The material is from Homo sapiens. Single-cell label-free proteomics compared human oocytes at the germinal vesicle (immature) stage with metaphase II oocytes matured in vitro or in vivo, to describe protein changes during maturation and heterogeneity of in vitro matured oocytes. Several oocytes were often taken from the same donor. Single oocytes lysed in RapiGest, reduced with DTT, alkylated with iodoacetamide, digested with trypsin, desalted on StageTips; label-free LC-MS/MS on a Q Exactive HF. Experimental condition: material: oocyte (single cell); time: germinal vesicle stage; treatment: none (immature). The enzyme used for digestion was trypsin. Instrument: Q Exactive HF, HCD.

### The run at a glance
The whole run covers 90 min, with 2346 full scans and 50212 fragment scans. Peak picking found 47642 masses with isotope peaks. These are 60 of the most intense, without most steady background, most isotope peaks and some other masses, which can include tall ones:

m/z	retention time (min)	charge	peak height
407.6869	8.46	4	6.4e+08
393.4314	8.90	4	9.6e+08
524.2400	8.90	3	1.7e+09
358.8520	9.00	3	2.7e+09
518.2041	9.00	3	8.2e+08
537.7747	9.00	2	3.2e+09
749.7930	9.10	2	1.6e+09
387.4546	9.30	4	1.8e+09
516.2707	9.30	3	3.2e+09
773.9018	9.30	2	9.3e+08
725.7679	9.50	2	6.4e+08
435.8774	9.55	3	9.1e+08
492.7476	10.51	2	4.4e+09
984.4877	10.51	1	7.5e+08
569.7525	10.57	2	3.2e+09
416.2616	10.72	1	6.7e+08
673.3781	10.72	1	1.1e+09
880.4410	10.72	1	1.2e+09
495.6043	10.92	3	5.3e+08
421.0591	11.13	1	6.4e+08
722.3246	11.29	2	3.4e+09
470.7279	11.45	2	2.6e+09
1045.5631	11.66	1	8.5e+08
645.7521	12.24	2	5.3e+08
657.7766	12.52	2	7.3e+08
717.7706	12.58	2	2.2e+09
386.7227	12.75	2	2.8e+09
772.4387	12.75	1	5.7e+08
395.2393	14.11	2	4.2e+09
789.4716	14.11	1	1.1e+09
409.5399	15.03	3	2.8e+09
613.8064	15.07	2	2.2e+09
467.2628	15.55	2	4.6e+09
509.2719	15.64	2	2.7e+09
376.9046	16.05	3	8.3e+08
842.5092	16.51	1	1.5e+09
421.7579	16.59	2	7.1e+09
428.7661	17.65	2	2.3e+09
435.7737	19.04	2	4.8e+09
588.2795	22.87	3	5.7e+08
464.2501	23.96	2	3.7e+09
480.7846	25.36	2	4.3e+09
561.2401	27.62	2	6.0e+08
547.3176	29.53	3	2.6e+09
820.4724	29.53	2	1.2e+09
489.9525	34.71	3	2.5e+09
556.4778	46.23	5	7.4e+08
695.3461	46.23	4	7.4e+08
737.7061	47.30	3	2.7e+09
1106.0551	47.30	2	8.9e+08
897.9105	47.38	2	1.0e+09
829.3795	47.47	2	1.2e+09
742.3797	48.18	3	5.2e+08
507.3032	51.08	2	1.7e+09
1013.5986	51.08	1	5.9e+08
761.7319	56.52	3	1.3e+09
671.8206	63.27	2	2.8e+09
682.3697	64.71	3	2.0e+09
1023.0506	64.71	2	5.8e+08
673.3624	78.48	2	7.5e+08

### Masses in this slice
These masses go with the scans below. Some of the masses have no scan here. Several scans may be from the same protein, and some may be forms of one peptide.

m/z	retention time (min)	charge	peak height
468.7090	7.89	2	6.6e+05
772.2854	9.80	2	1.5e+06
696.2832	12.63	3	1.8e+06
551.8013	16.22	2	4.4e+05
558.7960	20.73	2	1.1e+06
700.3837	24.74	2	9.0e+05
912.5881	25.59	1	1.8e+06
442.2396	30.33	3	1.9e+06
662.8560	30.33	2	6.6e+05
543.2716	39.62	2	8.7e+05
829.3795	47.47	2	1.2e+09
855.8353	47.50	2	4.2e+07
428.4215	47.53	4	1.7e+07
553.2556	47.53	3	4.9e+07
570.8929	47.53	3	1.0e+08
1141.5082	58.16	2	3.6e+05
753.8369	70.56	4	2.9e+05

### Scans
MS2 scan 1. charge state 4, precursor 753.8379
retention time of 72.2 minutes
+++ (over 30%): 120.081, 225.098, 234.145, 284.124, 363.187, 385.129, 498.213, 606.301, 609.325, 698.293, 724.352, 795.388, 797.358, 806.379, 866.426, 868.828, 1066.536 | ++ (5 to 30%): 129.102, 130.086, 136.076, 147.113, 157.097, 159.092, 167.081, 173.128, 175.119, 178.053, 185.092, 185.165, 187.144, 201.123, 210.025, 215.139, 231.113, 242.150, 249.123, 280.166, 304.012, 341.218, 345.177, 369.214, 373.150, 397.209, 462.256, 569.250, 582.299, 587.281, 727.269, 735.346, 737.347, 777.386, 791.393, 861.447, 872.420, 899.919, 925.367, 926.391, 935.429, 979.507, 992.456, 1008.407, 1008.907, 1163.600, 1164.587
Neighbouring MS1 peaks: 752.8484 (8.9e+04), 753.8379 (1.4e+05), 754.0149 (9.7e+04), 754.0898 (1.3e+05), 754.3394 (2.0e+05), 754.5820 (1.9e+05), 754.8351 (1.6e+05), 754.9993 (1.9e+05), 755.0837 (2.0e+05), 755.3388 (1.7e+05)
Putative peptide: SHC[Carbamidomethyl]IAEVENDEM[Oxidation]PADLPSLAADFVESK plus a sodium ion in place of a proton (+21.982 Da), site not determined (90%)
Marked peaks: 120.081 (immonium F) | 129.102 (y1-18) | 130.086 (y1-17) | 147.113 (y1) | 157.097 (int(PS-28)) | 167.081 (int(PS-18)) | 173.128 (int(SL-28)) | 185.092 (int(PS)) | 201.123 (int(SL)) | 225.098 (b2) | 234.145 (y2) | 345.177 (y3-18) | 363.187 (y3) | 369.214 (int(PSLA)) | 385.129 (b3) | 462.256 (y4) | 498.213 (b4) | 569.250 (b5) | 582.299 (y11^2+) | 609.325 (y5) | 698.293 (b6) | 724.352 (y6) | 791.393 (y15^2+) | 795.388 (y7) | 797.358 (b7) | 866.426 (y8) | 868.828 (b15^2+) | 925.367 (b16^2+) | 979.507 (y9) | 1008.407 (b18-18^2+) | 1008.907 (b18-17^2+) | 1066.536 (y10) | 1163.600 (y11)

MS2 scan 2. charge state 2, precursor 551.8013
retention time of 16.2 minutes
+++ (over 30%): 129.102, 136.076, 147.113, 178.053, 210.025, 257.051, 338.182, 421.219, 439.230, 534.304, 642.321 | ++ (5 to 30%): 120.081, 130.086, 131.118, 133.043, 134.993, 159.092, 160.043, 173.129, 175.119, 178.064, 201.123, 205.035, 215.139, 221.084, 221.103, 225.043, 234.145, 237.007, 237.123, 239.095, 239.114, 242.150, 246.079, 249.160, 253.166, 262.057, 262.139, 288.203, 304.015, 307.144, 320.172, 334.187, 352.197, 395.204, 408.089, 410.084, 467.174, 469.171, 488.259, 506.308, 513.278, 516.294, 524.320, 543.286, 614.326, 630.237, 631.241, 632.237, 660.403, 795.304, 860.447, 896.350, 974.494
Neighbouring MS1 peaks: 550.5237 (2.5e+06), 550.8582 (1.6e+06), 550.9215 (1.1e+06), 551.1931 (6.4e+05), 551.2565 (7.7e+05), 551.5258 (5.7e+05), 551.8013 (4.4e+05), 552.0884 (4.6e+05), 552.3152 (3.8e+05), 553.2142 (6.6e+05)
Putative peptide: KGNLEWLDK (90%)
Marked peaks: 129.102 (y1-18) | 130.086 (y1-17) | 147.113 (y1) | 159.092 (immonium W) | 262.139 (y2) | 543.286 (precursor-17^2+) | 974.494 (y8)

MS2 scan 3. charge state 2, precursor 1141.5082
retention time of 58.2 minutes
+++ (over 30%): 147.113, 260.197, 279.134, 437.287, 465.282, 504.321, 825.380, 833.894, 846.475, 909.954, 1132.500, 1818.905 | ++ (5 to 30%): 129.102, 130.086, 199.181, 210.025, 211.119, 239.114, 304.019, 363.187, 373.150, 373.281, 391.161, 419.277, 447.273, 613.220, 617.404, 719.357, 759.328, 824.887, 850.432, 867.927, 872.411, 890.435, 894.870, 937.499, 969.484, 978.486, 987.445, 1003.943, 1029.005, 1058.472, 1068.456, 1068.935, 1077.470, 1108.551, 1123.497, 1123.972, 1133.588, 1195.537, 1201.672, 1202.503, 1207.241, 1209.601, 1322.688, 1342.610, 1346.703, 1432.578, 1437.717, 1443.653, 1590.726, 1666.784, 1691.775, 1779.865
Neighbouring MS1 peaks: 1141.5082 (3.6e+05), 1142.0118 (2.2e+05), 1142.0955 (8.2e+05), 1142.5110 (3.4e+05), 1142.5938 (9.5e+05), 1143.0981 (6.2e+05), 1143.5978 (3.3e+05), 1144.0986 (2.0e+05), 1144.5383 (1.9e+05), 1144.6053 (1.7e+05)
Putative peptide: EFNAETFTFHADIC[Carbamidomethyl]TLSEK, carrying a sodium ion in place of a proton (+21.982 Da) at an undetermined site (90%)
Marked peaks: 129.102 (y1-18) | 130.086 (y1-17) | 147.113 (y1) | 363.187 (y3) | 373.150 (b3-18) | 391.161 (b3) | 850.432 (y7) | 894.870 (b15-18^2+) | 987.445 (y8) | 1003.943 (b17^2+) | 1058.472 (y9) | 1068.456 (b18^2+) | 1132.500 (precursor-18^2+) | 1195.537 (y10) | 1342.610 (y11) | 1432.578 (b12) | 1443.653 (y12) | 1590.726 (y13) | 1691.775 (y14)

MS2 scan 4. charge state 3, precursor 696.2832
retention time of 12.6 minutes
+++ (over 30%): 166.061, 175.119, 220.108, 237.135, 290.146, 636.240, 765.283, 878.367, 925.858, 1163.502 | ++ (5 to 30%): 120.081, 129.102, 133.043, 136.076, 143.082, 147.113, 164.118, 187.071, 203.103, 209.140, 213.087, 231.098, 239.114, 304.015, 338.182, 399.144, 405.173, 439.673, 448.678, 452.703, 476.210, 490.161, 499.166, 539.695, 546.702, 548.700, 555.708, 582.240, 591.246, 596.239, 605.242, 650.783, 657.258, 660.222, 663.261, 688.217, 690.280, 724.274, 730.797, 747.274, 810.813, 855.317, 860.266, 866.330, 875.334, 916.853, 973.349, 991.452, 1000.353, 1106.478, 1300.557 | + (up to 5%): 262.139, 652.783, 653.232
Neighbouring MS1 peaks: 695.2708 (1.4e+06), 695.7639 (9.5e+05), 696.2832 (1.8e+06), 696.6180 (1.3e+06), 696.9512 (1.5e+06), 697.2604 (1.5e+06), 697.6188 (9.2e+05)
Putative peptide: VHTEC[Carbamidomethyl]C[Carbamidomethyl]HGDLLEC[Carbamidomethyl]ADDR (99%)
Marked peaks: 133.043 (immonium C(cam)) | 175.119 (y1) | 187.071 (int(AD)) | 203.103 (int(TE-28)) | 209.140 (a2) | 213.087 (int(TE-18)) | 231.098 (int(TE)) | 237.135 (b2) | 239.114 (int(HT)) | 290.146 (y2) | 338.182 (b3) | 405.173 (y3) | 476.210 (y4) | 539.695 (b9-18^2+) | 548.700 (b9^2+) | 596.239 (b10-18^2+) | 605.242 (b10^2+) | 636.240 (y5) | 650.783 (y11^2+) | 652.783 (b11-18^2+) | 663.261 (y16^3+) | 690.280 (precursor-18^3+) | 730.797 (y12^2+) | 747.274 (y6-18) | 765.283 (y6) | 810.813 (y13^2+) | 866.330 (y14-18^2+) | 875.334 (y14^2+) | 878.367 (y7) | 916.853 (y15-18^2+) | 925.858 (y15^2+) | 991.452 (y8) | 1106.478 (y9) | 1163.502 (y10) | 1300.557 (y11)

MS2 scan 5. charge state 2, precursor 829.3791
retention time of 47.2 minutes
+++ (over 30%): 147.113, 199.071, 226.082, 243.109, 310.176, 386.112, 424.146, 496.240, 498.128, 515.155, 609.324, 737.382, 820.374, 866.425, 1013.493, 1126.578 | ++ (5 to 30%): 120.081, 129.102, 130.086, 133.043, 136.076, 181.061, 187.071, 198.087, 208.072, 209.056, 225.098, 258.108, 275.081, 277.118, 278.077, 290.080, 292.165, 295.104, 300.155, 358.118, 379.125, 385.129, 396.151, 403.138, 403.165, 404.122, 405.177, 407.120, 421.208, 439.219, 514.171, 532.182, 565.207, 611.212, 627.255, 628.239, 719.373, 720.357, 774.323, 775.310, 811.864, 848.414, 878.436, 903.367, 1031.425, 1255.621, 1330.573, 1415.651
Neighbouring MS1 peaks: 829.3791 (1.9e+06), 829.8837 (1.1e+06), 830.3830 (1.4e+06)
Putative peptide: QNC[Carbamidomethyl]ELFEQLGEYK (99%)
Marked peaks: 120.081 (immonium F) | 129.102 (y1-18) | 130.086 (y1-17) | 133.043 (immonium C(cam)) | 136.076 (immonium Y) | 147.113 (y1) | 187.071 (int(GE)) | 225.098 (b2-18) | 226.082 (b2-17) | 243.109 (b2) | 258.108 (int(EQ)) | 275.081 (int(NC[Carbamidomethyl])) | 277.118 (int(FE)) | 290.080 (int(C[Carbamidomethyl]E)) | 292.165 (y2-18) | 300.155 (int(LGE)) | 310.176 (y2) | 385.129 (b3-18) | 386.112 (b3-17) | 403.138 (b3) | 403.165 (int(C[Carbamidomethyl]EL)) | 404.122 (int(NC[Carbamidomethyl]E)) | 405.177 (int(FEQ)) | 421.208 (y3-18) | 439.219 (y3) | 496.240 (y4) | 514.171 (b4-18) | 515.155 (b4-17) | 532.182 (b4) | 609.324 (y5) | 627.255 (b5-18) | 628.239 (b5-17) | 719.373 (y6-18) | 720.357 (y6-17) | 737.382 (y6) | 774.323 (b6-18) | 775.310 (b6-17) | 820.374 (precursor-18^2+) | 848.414 (y7-18) | 866.425 (y7) | 903.367 (b7-18) | 1013.493 (y8) | 1031.425 (b8-18) | 1126.578 (y9) | 1255.621 (y10) | 1330.573 (b11-18) | 1415.651 (y11)

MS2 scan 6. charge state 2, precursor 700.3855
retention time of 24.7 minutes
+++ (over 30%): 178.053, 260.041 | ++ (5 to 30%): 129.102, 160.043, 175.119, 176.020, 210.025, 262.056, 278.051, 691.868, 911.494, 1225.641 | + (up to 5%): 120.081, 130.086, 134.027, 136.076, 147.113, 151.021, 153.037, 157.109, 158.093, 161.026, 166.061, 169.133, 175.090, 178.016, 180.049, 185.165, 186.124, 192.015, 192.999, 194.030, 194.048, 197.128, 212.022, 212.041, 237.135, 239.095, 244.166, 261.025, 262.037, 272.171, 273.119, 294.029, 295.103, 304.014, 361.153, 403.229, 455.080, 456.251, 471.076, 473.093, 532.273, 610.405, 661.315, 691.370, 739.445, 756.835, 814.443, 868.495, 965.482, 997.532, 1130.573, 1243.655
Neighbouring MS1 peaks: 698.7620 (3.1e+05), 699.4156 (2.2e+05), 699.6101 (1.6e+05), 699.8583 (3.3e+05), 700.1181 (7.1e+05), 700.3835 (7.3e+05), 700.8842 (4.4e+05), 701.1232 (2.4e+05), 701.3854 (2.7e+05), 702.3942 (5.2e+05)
Putative peptide: RIQLVEEELDR (90%)
Marked peaks: 157.109 (y1-18) | 158.093 (y1-17) | 175.119 (y1) | 273.119 (y2-17) | 403.229 (y3) | 532.273 (y4) | 610.405 (b5) | 661.315 (y5) | 691.370 (precursor-18^2+) | 691.868 (precursor-17^2+) | 739.445 (b6) | 868.495 (b7) | 997.532 (b8) | 1130.573 (y9) | 1225.641 (b10) | 1243.655 (y10)

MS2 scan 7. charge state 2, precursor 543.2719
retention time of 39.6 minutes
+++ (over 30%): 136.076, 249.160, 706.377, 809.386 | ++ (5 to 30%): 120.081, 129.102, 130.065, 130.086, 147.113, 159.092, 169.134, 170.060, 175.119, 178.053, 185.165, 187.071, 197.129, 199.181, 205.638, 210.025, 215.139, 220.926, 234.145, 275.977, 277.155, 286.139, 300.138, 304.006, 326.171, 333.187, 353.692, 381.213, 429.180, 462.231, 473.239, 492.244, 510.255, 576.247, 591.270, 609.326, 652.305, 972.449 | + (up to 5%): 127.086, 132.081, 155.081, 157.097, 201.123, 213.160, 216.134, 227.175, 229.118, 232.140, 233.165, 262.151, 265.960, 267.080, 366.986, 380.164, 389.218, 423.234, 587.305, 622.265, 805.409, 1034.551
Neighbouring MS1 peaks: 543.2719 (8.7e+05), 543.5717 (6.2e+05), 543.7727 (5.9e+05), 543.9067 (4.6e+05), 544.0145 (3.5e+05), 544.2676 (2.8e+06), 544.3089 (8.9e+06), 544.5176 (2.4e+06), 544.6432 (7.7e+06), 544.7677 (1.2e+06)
Putative peptide: LYCPVEFSK (99%)
Marked peaks: 120.081 (immonium F) | 129.102 (y1-18) | 130.086 (y1-17) | 136.076 (immonium Y) | 147.113 (y1) | 169.134 (int(PV-28)) | 197.129 (int(PV)) | 201.123 (int(VE-28)) | 216.134 (y2-18) | 229.118 (int(VE)) | 234.145 (y2) | 249.160 (a2) | 267.080 (int(YC)) | 277.155 (b2) | 300.138 (int(CPV)) | 326.171 (int(PVE)) | 353.692 (y6^2+) | 380.164 (b3) | 381.213 (y3) | 429.180 (int(CPVE)) | 473.239 (int(PVEF)) | 492.244 (y4-18) | 510.255 (y4) | 609.326 (y5) | 706.377 (y6) | 809.386 (y7) | 972.449 (y8)

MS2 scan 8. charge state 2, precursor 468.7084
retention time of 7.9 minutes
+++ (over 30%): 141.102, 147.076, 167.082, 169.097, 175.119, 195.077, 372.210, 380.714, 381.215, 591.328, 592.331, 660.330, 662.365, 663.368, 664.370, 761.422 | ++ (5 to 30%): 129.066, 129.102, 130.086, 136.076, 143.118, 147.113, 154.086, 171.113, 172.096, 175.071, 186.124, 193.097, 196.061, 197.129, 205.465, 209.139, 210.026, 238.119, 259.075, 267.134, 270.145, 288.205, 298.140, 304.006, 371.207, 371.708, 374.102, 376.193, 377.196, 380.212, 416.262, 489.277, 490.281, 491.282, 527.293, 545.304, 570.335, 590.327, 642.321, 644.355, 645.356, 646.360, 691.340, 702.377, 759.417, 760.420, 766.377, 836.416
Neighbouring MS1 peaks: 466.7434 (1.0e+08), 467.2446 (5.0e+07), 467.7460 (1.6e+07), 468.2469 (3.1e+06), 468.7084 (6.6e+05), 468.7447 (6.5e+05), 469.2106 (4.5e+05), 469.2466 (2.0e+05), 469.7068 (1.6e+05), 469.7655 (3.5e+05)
Putative peptide: EM[Oxidation]DEQIR (90%)
Marked peaks: 175.119 (y1) | 259.075 (b2-18) | 288.205 (y2) | 374.102 (b3-18) | 416.262 (y3) | 527.293 (y4-18) | 545.304 (y4) | 642.321 (y5-18) | 660.330 (y5)

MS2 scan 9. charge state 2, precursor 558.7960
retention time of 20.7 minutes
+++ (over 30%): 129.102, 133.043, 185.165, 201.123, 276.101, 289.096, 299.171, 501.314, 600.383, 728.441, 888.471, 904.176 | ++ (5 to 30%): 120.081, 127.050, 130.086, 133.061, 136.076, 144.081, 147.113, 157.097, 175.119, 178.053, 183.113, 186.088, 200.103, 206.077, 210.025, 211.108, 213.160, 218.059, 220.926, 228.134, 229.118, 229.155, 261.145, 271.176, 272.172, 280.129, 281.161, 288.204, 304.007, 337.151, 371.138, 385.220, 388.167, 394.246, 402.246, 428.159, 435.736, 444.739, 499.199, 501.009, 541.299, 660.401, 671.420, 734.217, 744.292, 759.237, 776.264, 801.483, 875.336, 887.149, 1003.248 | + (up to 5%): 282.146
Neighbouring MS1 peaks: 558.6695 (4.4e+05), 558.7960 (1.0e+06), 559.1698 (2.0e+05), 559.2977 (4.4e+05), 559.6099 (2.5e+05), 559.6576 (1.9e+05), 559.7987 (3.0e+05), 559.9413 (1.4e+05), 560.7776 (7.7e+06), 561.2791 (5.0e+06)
Putative peptide: EVC[Carbamidomethyl]GAVVNIR (99%)
Marked peaks: 133.043 (immonium C(cam)) | 175.119 (y1) | 201.123 (a2) | 211.108 (b2-18) | 218.059 (int(C[Carbamidomethyl]G)) | 228.134 (int(NI)) | 229.118 (b2) | 271.176 (y2-17) | 288.204 (y2) | 289.096 (int(C[Carbamidomethyl]GA)) | 371.138 (b3-18) | 385.220 (y3-17) | 388.167 (int(VC[Carbamidomethyl]GA)) | 402.246 (y3) | 428.159 (b4-18) | 444.739 (y8^2+) | 499.199 (b5-18) | 501.314 (y4) | 600.383 (y5) | 671.420 (y6) | 728.441 (y7) | 888.471 (y8)

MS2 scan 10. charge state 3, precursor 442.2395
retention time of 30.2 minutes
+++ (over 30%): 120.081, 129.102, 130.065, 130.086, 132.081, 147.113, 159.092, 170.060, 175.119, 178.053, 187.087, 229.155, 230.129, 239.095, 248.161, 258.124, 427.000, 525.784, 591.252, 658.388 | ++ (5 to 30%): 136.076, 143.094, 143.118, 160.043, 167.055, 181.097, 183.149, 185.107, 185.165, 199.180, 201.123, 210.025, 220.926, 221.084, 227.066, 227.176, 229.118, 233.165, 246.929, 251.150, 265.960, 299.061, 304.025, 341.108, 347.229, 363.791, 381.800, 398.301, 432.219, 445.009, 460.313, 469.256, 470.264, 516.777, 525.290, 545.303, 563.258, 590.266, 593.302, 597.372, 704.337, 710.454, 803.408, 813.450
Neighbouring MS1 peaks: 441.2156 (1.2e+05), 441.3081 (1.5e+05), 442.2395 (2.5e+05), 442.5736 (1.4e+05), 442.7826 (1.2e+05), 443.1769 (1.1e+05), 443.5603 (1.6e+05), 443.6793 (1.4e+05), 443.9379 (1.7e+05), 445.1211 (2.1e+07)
Putative peptide: AWQDNLHLVTK (98%)
Marked peaks: 129.102 (y1-18) | 130.086 (y1-17) | 147.113 (y1) | 159.092 (immonium W) | 230.129 (a2) | 248.161 (y2) | 258.124 (b2) | 347.229 (y3) | 460.313 (y4) | 470.264 (y8^2+) | 525.290 (y9-18^2+) | 525.784 (y9-17^2+) | 597.372 (y5) | 710.454 (y6)

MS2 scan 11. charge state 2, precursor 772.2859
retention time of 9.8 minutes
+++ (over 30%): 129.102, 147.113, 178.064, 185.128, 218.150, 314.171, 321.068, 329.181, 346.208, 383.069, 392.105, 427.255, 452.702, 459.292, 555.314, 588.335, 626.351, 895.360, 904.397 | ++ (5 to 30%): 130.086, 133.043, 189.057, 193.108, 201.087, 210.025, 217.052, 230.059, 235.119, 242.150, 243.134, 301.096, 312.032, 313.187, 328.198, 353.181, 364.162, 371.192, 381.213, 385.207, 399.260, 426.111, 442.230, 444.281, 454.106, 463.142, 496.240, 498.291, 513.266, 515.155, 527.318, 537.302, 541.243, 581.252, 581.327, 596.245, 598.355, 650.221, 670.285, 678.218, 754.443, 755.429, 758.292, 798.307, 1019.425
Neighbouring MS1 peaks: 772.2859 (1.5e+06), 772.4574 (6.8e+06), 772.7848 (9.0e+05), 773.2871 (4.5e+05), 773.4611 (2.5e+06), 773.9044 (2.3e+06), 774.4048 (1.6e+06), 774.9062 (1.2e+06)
Putative peptide: C[Carbamidomethyl]C[Carbamidomethyl]AAADPHEC[Trioxidation]YAK (85%)
Marked peaks: 129.102 (y1-18) | 130.086 (y1-17) | 133.043 (a1) | 147.113 (y1) | 218.150 (y2) | 321.068 (b2) | 364.162 (int(PHE)) | 381.213 (y3) | 392.105 (b3) | 463.142 (b4) | 515.155 (int(PHEC[Trioxidation])) | 678.218 (int(PHEC[Trioxidation]Y)) | 798.307 (y6) | 895.360 (y7)

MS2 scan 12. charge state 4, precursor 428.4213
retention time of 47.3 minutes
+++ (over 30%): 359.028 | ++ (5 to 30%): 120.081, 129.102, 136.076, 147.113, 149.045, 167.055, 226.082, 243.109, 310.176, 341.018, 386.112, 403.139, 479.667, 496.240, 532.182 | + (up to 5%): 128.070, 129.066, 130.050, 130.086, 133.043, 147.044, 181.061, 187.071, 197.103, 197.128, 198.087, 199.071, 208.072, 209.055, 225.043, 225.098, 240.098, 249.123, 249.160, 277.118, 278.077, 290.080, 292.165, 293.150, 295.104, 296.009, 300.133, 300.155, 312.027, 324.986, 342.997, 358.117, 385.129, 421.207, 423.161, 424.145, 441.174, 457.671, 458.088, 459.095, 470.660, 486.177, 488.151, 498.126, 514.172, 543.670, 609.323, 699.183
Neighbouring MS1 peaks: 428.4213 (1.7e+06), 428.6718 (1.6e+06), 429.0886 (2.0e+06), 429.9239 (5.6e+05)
Relative to scan 5, the neutral mass is about 52.91 Da heavier. The peaks in common include scan 5's b2, b3, y1, y2, y4 and y5.
Putative peptide: QNC[Carbamidomethyl]ELFEQLGEYK, carrying an iron(III) ion in place of three protons (+52.911 Da) at an undetermined site (90%)
Marked peaks: 120.081 (immonium F) | 129.102 (y1-18) | 130.086 (y1-17) | 133.043 (immonium C(cam)) | 136.076 (immonium Y) | 147.113 (y1) | 225.098 (b2-18) | 226.082 (b2-17) | 243.109 (b2) | 292.165 (y2-18) | 293.150 (y2-17) | 300.155 (int(LGE)) | 310.176 (y2) | 385.129 (b3-18) | 386.112 (b3-17) | 403.139 (b3) | 421.207 (y3-18) | 496.240 (y4) | 609.323 (y5)

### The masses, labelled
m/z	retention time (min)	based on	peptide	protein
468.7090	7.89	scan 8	EM[Oxidation]DEQIR	TPM3 (or a close relative)
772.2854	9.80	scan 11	C[Carbamidomethyl]C[Carbamidomethyl]AAADPHEC[Trioxidation]YAK	ALB
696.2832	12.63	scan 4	VHTEC[Carbamidomethyl]C[Carbamidomethyl]HGDLLEC[Carbamidomethyl]ADDR	ALB
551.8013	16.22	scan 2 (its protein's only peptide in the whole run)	KGNLEWLDK	VPS25 (rests on one peptide)
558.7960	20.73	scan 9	EVC[Carbamidomethyl]GAVVNIR	EIF4E1B
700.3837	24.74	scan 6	RIQLVEEELDR	TPM3 (or a close relative)
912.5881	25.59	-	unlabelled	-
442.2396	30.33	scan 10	AWQDNLHLVTK	EIF4E1B
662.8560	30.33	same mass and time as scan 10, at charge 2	AWQDNLHLVTK	EIF4E1B
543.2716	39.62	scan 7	LYCPVEFSK	SMS
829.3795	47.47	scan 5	QNC[Carbamidomethyl]ELFEQLGEYK	ALB
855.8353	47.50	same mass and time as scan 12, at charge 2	QNC[Carbamidomethyl]ELFEQLGEYK and an iron(III) ion in place of three protons (+52.911 Da), position not fixed by the fragments	ALB
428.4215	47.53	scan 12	QNC[Carbamidomethyl]ELFEQLGEYK, carrying an iron(III) ion in place of three protons (+52.911 Da) at an undetermined site	ALB
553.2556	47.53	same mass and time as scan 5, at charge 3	QNC[Carbamidomethyl]ELFEQLGEYK	ALB
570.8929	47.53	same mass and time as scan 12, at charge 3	QNC[Carbamidomethyl]ELFEQLGEYK and an iron(III) ion in place of three protons (+52.911 Da), position not fixed by the fragments	ALB
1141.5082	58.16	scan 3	EFNAETFTFHADIC[Carbamidomethyl]TLSEK + a sodium ion in place of a proton (+21.982 Da) (site open)	ALB
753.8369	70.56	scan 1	SHC[Carbamidomethyl]IAEVENDEM[Oxidation]PADLPSLAADFVESK plus a sodium ion in place of a proton (+21.982 Da), site not determined	ALB

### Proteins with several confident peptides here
- Scans 1, 3, 4, 5, 11 and 12: 5 peptides of Albumin (ALB, P02768). These scans cover residues 265-281, 311-337, 384-396, 414-426 and 525-543 of its 609 residues.
- Scans 6 and 8: 2 peptides of Isoform 2 of Tropomyosin alpha-3 chain (TPM3, P06753-2). These scans cover residues 55-65 and 156-162 of its 248 residues. Each could also come from a close relative.
- Scans 9 and 10: 2 peptides of Eukaryotic translation initiation factor 4E type 1B (EIF4E1B, A6NMX2). These scans cover residues 80-90 and 173-182 of its 242 residues.